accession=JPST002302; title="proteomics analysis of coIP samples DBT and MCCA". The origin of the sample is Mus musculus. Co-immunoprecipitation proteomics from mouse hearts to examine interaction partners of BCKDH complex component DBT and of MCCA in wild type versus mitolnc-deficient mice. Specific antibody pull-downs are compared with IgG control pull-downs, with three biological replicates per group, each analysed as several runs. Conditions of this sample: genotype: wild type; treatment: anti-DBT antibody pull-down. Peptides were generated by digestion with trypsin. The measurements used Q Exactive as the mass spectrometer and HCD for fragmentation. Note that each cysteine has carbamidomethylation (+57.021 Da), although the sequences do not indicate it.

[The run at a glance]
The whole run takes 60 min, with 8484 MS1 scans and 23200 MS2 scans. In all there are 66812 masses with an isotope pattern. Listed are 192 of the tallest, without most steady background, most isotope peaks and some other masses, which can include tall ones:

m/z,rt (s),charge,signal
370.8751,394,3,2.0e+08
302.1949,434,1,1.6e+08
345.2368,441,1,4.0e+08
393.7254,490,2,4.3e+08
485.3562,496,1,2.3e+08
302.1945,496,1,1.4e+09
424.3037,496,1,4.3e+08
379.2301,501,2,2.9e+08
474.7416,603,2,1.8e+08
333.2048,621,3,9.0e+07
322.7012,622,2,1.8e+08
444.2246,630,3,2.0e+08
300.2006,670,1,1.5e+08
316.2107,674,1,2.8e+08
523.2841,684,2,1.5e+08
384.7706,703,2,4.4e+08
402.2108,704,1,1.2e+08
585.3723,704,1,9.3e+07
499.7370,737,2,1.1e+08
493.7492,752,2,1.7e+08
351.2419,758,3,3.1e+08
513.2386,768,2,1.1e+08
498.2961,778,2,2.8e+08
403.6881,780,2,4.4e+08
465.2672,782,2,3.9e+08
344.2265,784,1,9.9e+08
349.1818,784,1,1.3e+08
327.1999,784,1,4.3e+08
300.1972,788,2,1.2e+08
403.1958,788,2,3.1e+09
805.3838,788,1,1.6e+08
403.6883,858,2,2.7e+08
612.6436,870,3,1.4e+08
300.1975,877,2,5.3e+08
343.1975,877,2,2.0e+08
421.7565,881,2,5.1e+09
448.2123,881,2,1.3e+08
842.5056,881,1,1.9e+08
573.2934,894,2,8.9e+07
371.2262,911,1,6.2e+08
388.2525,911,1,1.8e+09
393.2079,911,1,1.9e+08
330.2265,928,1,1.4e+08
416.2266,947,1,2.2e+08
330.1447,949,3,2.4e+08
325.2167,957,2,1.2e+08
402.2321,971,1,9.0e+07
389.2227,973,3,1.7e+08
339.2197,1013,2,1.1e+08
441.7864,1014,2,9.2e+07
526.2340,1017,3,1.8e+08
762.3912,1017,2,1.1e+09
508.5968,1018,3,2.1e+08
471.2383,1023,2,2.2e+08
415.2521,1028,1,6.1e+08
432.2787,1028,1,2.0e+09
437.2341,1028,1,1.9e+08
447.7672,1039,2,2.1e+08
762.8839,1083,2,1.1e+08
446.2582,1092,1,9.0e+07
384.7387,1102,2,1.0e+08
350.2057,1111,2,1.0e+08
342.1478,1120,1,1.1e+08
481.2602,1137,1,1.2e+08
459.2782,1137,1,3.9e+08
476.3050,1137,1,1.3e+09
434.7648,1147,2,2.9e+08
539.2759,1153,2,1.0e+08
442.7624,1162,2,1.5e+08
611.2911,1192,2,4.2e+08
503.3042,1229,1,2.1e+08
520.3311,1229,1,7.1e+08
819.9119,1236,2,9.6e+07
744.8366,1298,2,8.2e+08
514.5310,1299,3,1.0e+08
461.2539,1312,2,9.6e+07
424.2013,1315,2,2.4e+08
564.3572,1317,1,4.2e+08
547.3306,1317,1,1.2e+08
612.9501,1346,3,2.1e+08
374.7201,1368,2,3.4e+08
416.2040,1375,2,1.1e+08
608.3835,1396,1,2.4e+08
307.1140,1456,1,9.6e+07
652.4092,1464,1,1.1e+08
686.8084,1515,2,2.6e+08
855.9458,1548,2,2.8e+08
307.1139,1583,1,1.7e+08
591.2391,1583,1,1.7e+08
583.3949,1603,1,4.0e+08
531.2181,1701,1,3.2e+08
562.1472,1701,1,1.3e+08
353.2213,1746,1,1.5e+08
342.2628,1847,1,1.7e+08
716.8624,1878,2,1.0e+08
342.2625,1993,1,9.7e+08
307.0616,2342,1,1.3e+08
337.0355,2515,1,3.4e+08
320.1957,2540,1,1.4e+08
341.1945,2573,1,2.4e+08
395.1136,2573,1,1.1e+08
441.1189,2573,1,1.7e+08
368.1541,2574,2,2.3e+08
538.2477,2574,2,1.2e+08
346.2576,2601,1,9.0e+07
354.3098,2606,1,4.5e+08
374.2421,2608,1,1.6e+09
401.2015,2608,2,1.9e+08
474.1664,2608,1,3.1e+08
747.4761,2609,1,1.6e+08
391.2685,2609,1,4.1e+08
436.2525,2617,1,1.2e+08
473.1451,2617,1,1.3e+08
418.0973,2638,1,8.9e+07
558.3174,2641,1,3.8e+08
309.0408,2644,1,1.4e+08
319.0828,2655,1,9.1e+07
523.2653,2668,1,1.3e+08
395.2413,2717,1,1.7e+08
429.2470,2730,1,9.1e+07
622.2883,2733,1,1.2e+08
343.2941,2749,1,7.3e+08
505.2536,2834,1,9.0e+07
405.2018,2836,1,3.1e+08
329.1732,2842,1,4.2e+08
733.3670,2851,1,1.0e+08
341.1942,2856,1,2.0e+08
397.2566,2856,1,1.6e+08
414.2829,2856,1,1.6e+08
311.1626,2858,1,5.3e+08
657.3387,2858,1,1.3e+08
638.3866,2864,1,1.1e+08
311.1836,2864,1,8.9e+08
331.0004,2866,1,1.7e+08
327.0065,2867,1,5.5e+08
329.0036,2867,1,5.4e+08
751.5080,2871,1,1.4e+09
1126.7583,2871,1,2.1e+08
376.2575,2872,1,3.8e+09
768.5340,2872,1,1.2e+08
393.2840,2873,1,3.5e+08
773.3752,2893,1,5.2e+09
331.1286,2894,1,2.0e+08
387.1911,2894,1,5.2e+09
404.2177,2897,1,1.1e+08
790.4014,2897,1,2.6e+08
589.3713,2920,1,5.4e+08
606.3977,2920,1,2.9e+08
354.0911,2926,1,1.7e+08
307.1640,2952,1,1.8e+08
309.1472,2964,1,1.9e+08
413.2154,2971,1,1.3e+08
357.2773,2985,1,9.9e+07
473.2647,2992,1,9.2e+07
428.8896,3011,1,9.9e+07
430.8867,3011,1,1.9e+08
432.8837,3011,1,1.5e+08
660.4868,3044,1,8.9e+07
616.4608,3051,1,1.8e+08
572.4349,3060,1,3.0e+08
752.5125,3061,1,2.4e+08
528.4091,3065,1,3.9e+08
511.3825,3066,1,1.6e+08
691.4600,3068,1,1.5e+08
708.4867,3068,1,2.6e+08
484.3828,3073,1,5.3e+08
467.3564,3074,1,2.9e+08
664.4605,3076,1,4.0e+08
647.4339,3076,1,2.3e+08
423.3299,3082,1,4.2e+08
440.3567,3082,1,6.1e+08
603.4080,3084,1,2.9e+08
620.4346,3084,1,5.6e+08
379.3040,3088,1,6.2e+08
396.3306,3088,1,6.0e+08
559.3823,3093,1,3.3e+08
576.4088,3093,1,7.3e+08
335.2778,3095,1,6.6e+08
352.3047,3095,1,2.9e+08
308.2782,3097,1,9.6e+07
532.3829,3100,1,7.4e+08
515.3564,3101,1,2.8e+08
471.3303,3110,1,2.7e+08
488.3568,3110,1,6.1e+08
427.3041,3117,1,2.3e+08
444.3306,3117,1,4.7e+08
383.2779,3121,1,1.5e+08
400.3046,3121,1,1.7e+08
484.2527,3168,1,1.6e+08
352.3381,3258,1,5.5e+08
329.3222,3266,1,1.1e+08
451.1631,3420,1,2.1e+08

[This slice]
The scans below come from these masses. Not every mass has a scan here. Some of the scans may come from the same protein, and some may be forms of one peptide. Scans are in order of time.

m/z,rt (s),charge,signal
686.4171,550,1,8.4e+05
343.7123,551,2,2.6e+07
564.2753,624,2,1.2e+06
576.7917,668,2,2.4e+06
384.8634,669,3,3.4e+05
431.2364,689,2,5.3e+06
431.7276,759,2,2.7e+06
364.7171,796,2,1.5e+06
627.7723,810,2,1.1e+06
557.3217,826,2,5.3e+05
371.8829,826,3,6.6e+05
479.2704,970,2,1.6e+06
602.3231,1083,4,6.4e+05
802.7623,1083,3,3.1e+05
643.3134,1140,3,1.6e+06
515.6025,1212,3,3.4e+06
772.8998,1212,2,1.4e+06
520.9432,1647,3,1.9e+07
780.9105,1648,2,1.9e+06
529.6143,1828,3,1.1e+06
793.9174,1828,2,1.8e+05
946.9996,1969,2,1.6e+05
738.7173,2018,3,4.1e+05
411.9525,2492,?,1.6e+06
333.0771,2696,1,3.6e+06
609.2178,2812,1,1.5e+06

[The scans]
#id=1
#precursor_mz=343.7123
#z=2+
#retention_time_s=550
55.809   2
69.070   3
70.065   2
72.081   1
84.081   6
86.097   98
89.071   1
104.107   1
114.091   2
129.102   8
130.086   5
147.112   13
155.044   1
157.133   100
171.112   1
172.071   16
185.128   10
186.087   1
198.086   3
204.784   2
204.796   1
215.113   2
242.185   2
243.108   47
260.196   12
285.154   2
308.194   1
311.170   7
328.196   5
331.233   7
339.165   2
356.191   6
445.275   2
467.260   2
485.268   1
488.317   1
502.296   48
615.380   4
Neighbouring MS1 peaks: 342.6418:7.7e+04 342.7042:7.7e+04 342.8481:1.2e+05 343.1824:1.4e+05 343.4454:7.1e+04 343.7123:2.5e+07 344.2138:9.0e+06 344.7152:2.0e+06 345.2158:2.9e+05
Matches:
1. AIGNALK, 99%
Peak identities:
K-17 immonium 84.081
L/I immonium 86.097
y1-18 129.102
y1-17 130.086
y1 147.112
a2 157.133
internal IG 171.112
internal GN 172.071
b2 185.128
internal NA 186.087
y2-18 242.185
internal GNA 243.108
y2 260.196
internal IGN 285.154
y6^2+ 308.194
a4 328.196
y3 331.233
b4-17 339.165
b4 356.191
y4 445.275
y5-17 485.268
y5 502.296
y6 615.380

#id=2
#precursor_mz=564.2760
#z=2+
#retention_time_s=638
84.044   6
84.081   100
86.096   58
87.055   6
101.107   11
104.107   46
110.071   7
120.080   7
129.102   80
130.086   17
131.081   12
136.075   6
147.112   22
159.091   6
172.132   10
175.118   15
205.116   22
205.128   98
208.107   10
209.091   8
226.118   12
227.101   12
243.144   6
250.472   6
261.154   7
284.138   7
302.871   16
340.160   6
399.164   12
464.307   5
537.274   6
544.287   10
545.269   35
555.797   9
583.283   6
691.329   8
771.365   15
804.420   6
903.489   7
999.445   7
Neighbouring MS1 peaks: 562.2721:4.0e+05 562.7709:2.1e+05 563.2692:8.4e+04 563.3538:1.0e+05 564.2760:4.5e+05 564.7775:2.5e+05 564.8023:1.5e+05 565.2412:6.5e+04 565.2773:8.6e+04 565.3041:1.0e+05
Matches:
1. KNNPEPWN[+0.9840]K, 65%
2. other, 35%
Peak identities:
E-18 immonium 84.044
K-17 immonium 84.081
N immonium 87.055
a1 101.107
y1-18 129.102
y1-17 130.086
y1 147.112
W immonium 159.091
b2-17 226.118
b2 243.144
b3-17 340.160
y4 545.269
b5 583.283
y6 771.365
y8 999.445

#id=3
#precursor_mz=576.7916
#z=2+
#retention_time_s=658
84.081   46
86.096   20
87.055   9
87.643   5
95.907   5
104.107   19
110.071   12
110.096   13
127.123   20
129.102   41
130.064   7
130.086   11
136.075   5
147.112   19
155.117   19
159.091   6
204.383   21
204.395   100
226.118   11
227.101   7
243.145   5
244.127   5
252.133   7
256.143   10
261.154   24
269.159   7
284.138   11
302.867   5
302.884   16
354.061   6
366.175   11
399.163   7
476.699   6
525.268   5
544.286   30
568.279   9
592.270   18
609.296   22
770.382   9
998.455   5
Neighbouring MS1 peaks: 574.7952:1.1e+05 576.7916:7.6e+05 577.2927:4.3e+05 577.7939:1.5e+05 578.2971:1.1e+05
Matches:
1. [+26.0157]-KNNPEPWNK, 90%
Peak identities:
K-17 immonium 84.081
N immonium 87.055
a1 127.123
y1-18 129.102
y1-17 130.086
y1 147.112
b1 155.117
W immonium 159.091
y2-18 243.145
y2-17 244.127
b2-17 252.133
y2 261.154
b2 269.159
b3-17 366.175
y4 544.286
precursor-17^2+ 568.279
b5-17 592.270
b5 609.296
y6 770.382
y8 998.455

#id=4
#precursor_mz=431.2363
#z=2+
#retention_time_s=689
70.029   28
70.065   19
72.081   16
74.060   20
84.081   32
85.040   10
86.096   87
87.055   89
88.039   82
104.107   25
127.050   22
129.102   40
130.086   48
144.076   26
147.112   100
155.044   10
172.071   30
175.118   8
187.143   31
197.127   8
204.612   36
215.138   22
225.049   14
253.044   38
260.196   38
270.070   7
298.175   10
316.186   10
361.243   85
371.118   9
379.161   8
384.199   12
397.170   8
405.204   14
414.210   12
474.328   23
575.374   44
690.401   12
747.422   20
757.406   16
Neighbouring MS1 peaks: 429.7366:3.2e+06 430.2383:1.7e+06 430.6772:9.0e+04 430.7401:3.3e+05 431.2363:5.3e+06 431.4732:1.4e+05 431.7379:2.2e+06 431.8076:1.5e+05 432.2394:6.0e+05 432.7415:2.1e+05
Matches:
1. NGDTITIK, 99%
Peak identities:
T immonium 74.060
K-17 immonium 84.081
L/I immonium 86.096
a1 87.055
D immonium 88.039
y1-18 129.102
y1-17 130.086
a2 144.076
y1 147.112
b2-17 155.044
b2 172.071
internal TI-28 187.143
internal TI-18 197.127
internal TI 215.138
y2 260.196
b3-17 270.070
internal TIT-18 298.175
internal TIT 316.186
y3 361.243
b4-17 371.118
y4 474.328
y5 575.374
y6 690.401
y7 747.422

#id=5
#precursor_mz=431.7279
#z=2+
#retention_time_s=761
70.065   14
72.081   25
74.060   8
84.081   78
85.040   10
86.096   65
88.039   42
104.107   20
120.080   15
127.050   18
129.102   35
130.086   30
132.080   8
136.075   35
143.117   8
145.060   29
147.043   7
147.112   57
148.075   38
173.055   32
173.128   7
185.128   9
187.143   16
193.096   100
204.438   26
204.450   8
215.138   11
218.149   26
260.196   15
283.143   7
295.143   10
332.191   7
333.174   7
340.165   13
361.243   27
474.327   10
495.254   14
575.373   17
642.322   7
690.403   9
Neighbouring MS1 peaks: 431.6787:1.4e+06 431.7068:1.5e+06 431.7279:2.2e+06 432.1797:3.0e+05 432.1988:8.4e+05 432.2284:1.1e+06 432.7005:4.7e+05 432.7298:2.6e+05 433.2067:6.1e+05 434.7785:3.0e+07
Relative to scan 4, this peptide measures about 0.98 Da heavier. The peaks in common include scan 4's y1, y2, y3, y4, y5 and y6. Shifted by that mass: scan 4's b2 to 173.055.
Matches:
1. N[+0.9840]GDTITIK, 98%
Peak identities:
T immonium 74.060
K-17 immonium 84.081
L/I immonium 86.096
a1 88.039
y1-18 129.102
y1-17 130.086
a2 145.060
y1 147.112
b2 173.055
y2 260.196
y3 361.243
y4 474.327
y5 575.373
y6 690.403

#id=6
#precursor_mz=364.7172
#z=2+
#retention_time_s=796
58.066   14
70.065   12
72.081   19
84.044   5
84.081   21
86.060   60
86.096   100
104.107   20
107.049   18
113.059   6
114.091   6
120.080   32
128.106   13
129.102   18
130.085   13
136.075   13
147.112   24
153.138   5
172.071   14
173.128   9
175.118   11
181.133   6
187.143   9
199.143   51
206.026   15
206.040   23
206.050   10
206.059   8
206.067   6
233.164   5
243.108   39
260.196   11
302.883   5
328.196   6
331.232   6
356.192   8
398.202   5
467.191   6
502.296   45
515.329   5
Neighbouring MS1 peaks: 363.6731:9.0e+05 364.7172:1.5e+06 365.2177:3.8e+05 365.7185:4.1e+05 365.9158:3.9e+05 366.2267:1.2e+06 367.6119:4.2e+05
Against scan 1, the neutral mass is about 42.01 Da heavier. Shared peaks include scan 1's y1, y2, y3 and y5. Moved by the same mass: that scan's b4 to 398.202.
Matches:
1. [+42.0106]-AIGNALK, 85%
2. other, 15%
Peak identities:
K-17 immonium 84.081
a1 86.060
L/I immonium 86.096
y1-18 129.102
y1-17 130.085
y1 147.112
internal GN 172.071
a2 199.143
internal GNA 243.108
y2 260.196
y3 331.232
internal IGNA 356.192
b4 398.202
y5 502.296

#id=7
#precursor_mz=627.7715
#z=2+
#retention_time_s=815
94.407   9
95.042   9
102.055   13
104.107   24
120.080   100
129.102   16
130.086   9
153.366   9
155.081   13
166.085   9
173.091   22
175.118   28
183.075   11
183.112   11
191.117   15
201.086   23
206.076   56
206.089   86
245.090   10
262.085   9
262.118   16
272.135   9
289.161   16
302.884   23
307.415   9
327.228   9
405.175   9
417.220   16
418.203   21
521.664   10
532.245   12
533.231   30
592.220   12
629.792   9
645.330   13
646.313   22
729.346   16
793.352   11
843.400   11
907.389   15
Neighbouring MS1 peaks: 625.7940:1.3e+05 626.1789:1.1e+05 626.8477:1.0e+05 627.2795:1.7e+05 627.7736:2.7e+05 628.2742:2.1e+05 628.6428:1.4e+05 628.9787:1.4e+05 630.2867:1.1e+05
Matches:
1. EAFNM[+15.9949]IDQ[+0.9840]NR, 90%
Peak identities:
a1 102.055
F immonium 120.080
a2 173.091
y1 175.118
b2-18 183.075
b2 201.086
internal NM[+15.9949] 262.085
internal FN 262.118
y2-17 272.135
y2 289.161
y3 418.203
y4 533.231
y5 646.313
y6-64 729.346
y6 793.352
y7 907.389

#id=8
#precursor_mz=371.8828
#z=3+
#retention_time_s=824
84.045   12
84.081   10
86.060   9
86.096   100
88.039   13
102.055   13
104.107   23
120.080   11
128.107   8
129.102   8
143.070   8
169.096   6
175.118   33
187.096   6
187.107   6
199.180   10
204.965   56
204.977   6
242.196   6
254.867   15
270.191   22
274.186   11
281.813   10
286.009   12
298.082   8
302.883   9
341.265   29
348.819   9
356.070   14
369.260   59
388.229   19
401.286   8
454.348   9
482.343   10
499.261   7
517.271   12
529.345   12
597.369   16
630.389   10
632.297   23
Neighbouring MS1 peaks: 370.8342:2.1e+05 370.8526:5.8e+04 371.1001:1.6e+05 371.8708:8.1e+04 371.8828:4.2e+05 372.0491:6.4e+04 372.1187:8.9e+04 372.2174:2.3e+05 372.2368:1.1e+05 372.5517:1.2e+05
Matches:
1. RLVLDENVR, 99%
Peak identities:
E-18 immonium 84.045
L/I immonium 86.096
D immonium 88.039
E immonium 102.055
y1 175.118
a2 242.196
b2 270.191
y2 274.186
a3 341.265
b3 369.260
y3 388.229
a4 454.348
b4 482.343
y4-18 499.261
y4 517.271
b5 597.369
y5 632.297

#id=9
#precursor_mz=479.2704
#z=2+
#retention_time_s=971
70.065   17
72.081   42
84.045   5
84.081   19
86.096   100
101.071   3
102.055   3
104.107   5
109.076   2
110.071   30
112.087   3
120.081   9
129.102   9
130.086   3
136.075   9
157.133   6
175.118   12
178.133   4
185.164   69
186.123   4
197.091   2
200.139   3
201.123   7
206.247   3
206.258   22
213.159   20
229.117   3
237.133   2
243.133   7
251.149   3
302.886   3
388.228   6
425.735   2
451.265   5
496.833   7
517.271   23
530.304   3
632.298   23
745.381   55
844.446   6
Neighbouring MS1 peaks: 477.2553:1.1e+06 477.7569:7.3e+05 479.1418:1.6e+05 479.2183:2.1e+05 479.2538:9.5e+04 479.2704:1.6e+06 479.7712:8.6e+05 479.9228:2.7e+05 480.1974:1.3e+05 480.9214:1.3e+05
Compared with scan 8, the neutral mass is about 156.10 Da lighter. Recurring here: that scan's y1, y3, y4 and y5. Shifted by that mass: that scan's b3 to 213.159 (b2 here).
Matches:
1. LVLDENVR, 99%
Peak identities:
V immonium 72.081
E-18 immonium 84.045
L/I immonium 86.096
E immonium 102.055
R-17 immonium 112.087
y1 175.118
a2 185.164
internal LD-28 201.123
b2 213.159
internal LD 229.117
y3 388.228
y4 517.271
y5 632.298
y6 745.381
y7 844.446

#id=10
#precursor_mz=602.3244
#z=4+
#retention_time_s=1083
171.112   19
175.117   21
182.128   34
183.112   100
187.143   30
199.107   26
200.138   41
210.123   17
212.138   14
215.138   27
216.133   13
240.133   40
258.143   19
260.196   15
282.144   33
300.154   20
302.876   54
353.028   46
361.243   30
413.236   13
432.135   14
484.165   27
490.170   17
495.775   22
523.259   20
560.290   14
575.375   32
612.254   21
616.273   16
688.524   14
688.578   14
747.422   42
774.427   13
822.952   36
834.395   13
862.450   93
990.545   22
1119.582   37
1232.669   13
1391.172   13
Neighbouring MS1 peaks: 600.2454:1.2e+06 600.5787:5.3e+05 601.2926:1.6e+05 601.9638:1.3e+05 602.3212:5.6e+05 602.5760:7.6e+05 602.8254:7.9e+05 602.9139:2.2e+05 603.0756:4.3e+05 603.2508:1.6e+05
Relative to scan 5, the neutral mass is about 1543.83 Da heavier. Recurring here: that scan's y2, y3 and y5.
Matches:
1. QVASM[+15.9949]TKPTTIIEKN[+0.9840]GDTITIK, 90%
Peak identities:
internal VA 171.112
internal TI-28 187.143
internal PT 199.107
a2 200.138
b2-18 210.123
internal TI 215.138
internal EK-18 240.133
internal EK 258.143
y2 260.196
b3-17 282.144
internal PTT 300.154
y3 361.243
internal PTTI 413.236
y9^2+ 495.775
y5 575.375
b6-18 616.273
y7 747.422
y14^2+ 774.427
y15^2+ 822.952
y8 862.450
y9 990.545
y10 1119.582
y11 1232.669

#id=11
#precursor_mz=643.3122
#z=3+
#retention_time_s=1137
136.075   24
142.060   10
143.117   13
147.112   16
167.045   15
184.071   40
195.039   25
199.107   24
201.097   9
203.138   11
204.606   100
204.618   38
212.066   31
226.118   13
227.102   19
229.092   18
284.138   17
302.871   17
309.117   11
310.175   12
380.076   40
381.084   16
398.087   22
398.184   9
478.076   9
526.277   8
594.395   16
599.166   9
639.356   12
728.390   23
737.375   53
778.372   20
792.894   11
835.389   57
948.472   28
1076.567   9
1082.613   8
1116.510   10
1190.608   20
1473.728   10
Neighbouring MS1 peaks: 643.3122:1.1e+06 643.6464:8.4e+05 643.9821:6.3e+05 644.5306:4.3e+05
Matches:
1. NNPEPWNKLGPNEQYK, 99%
Peak identities:
Y immonium 136.075
y1 147.112
internal PE-28 199.107
a2 201.097
b2-17 212.066
internal PE 227.102
b2 229.092
y4^2+ 284.138
b3-17 309.117
y2 310.175
internal PWNK 526.277
internal PWNKL 639.356
y12^2+ 737.375
y6 778.372
y13-18^2+ 792.894
y7 835.389
y8 948.472
y9 1076.567
y10 1190.608
y12 1473.728

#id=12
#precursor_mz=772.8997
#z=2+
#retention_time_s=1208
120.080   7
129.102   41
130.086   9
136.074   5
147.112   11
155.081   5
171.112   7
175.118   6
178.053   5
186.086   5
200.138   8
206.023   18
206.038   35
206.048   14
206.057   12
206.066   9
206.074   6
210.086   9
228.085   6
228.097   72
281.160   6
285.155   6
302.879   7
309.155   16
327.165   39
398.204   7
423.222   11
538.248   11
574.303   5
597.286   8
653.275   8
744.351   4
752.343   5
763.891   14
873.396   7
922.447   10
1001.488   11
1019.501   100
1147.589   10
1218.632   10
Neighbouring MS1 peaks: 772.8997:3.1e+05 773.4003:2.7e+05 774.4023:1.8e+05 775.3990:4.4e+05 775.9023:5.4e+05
Matches:
1. [+42.0106]-ANVAKPGLVDDFEK, 85%
2. other, 15%
Peak identities:
F immonium 120.080
y1-18 129.102
y1-17 130.086
y1 147.112
internal PG 155.081
internal VA 171.112
internal AK 200.138
b2-18 210.086
b2 228.097
internal NVA 285.155
b3-18 309.155
b3 327.165
b4 398.204
y3 423.222
y4 538.248
y10^2+ 574.303
internal PGLVDD 597.286
y5 653.275
y6 752.343
precursor-18^2+ 763.891
y8 922.447
y9-18 1001.488
y9 1019.501
y10 1147.589
y11 1218.632

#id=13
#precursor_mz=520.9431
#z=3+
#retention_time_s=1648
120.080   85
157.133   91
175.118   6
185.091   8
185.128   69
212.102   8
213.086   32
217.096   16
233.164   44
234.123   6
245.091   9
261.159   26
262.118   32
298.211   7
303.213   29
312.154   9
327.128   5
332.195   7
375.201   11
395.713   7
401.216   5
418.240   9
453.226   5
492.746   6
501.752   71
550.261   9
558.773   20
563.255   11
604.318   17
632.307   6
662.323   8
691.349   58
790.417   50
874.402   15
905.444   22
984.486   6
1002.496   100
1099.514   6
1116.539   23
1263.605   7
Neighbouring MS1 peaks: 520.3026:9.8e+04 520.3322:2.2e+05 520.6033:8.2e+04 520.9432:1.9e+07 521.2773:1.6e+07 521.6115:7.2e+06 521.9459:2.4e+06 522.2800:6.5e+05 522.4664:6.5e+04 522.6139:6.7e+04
Matches:
1. LALFNPDVSWDRK, 99%
Peak identities:
F immonium 120.080
a2 157.133
internal PD-28 185.091
b2 185.128
internal NP 212.102
internal PD 213.086
internal LF-28 233.164
internal FN-28 234.123
internal LF 261.159
internal FN 262.118
b3 298.211
y2 303.213
internal PDV 312.154
internal NPD 327.128
internal ALF 332.195
internal LFN 375.201
y6^2+ 395.713
y3-17 401.216
y3 418.240
y7^2+ 453.226
y8-18^2+ 492.746
y8^2+ 501.752
y9-17^2+ 550.261
y9^2+ 558.773
y4 604.318
y10^2+ 632.307
y5 691.349
y6 790.417
y7 905.444
y8-18 984.486
y8 1002.496
y9-17 1099.514
y9 1116.539
y10 1263.605

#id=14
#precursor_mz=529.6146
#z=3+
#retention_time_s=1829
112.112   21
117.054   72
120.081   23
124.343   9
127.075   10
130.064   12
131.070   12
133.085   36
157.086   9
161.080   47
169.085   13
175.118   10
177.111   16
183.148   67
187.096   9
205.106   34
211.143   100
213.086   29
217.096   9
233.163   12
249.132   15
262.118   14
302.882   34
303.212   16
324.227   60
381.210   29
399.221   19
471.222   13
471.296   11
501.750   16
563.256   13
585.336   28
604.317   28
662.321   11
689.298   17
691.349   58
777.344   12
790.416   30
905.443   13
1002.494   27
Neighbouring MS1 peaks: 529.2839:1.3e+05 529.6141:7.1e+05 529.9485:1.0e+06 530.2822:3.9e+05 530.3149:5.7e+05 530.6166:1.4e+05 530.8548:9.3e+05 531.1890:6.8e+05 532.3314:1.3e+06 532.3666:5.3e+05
Compared with scan 13, this peptide measures about 26.01 Da heavier. Shared peaks include scan 13's y2, y4, y5, y6, y7, y8 and y8^2+. Moved by the same mass: scan 13's b2 to 211.143, b3 to 324.227.
Matches:
1. [+26.0157]-LALFNPDVSWDRK, 90%
Peak identities:
a1 112.112
F immonium 120.081
a2 183.148
b2 211.143
internal PD 213.086
internal FN 262.118
y2 303.212
b3 324.227
b4 471.296
y8^2+ 501.750
b5 585.336
y4 604.317
y5 691.349
y6 790.416
y7 905.443
y8 1002.494

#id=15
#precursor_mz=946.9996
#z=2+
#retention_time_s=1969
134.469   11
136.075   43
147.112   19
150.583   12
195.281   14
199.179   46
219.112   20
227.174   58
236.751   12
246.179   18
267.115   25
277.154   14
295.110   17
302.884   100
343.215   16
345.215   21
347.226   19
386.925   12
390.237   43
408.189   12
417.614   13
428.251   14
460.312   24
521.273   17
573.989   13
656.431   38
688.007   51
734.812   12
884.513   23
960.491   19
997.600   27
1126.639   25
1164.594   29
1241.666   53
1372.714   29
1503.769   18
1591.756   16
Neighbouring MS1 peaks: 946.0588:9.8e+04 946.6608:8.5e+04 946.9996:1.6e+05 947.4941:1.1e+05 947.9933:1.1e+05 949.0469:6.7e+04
Matches:
1. ILYMMDEINNPVLTVK, 90%
Peak identities:
Y immonium 136.075
y1 147.112
a2 199.179
b2 227.174
y2 246.179
internal YM-28 267.115
internal LY 277.154
internal YM 295.110
y3 347.226
b3 390.237
y4 460.312
b4 521.273
y6 656.431
y8 884.513
y9 997.600
y10 1126.639
y11 1241.666
y12 1372.714

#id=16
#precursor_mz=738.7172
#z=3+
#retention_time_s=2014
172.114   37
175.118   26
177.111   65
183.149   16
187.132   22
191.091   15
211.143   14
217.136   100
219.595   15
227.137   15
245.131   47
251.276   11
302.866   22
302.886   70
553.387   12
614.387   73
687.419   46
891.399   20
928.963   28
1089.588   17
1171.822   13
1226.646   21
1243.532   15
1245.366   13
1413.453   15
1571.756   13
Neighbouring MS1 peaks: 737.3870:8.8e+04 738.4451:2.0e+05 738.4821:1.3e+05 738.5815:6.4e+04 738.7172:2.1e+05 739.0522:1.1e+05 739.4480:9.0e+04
Matches:
1. MLISSEDVLHSW[+31.9898]AVPSLGLK, 35%
2. other, 65%
Peak identities:
a2 217.136
b2 245.131
y6 614.387
y17^2+ 928.963
y10 1089.588
y11 1226.646

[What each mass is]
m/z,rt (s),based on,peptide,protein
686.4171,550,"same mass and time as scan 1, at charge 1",AIGNALK,Atp5pd
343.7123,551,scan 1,AIGNALK,Atp5pd
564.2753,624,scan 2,KNNPEPWN[+0.9840]K (uncertain),"Ndufa4, if the peptide is right"
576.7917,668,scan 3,[+26.0157]-KNNPEPWNK,Ndufa4
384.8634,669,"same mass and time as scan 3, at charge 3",[+26.0157]-KNNPEPWNK,Ndufa4
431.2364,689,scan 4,NGDTITIK,Fabp3
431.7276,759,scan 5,N[+0.9840]GDTITIK,Fabp3
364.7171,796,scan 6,[+42.0106]-AIGNALK,Atp5pd
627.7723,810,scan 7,EAFNM[+15.9949]IDQ[+0.9840]NR,Myl12b (or a close relative)
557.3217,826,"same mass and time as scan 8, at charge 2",RLVLDENVR,Ptpmt1
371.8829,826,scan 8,RLVLDENVR,Ptpmt1
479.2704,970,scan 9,LVLDENVR,Ptpmt1
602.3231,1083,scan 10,QVASM[+15.9949]TKPTTIIEKN[+0.9840]GDTITIK,Fabp3
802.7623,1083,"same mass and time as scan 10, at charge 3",QVASM[+15.9949]TKPTTIIEKN[+0.9840]GDTITIK,Fabp3
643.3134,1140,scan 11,NNPEPWNKLGPNEQYK,Ndufa4
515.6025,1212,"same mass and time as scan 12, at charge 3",[+42.0106]-ANVAKPGLVDDFEK,Atp5pd
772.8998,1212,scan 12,[+42.0106]-ANVAKPGLVDDFEK,Atp5pd
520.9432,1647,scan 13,LALFNPDVSWDRK,Ndufa4
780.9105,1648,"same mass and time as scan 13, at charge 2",LALFNPDVSWDRK,Ndufa4
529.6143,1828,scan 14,[+26.0157]-LALFNPDVSWDRK,Ndufa4
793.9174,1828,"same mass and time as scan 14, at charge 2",[+26.0157]-LALFNPDVSWDRK,Ndufa4
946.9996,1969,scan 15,ILYMMDEINNPVLTVK,Mtco2
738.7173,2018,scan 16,MLISSEDVLHSW[+31.9898]AVPSLGLK (only a guess),"Mtco2, if the peptide is right"
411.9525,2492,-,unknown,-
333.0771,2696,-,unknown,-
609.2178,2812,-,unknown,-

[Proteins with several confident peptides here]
- Scans 1, 6 and 12: 2 peptides of ATP synthase peripheral stalk subunit d, mitochondrial (Atp5pd, Q9DCX2). These scans cover residues 26-32 and 59-72 of its 161 residues.
- Scans 3, 11, 13 and 14: 3 peptides of Cytochrome c oxidase subunit NDUFA4 (Ndufa4, Q62425). These scans cover residues 36-64 of its 82 residues. Scan 2 may belong here too.
- Scans 4, 5 and 10: 2 peptides of Fatty acid-binding protein, heart (Fabp3, P11404). These scans cover residues 32-53 of its 133 residues.
- Scans 8 and 9: 2 peptides of Phosphatidylglycerophosphatase and protein-tyrosine phosphatase 1 (Ptpmt1, Q66GT5). These scans cover residues 58-66 of its 193 residues.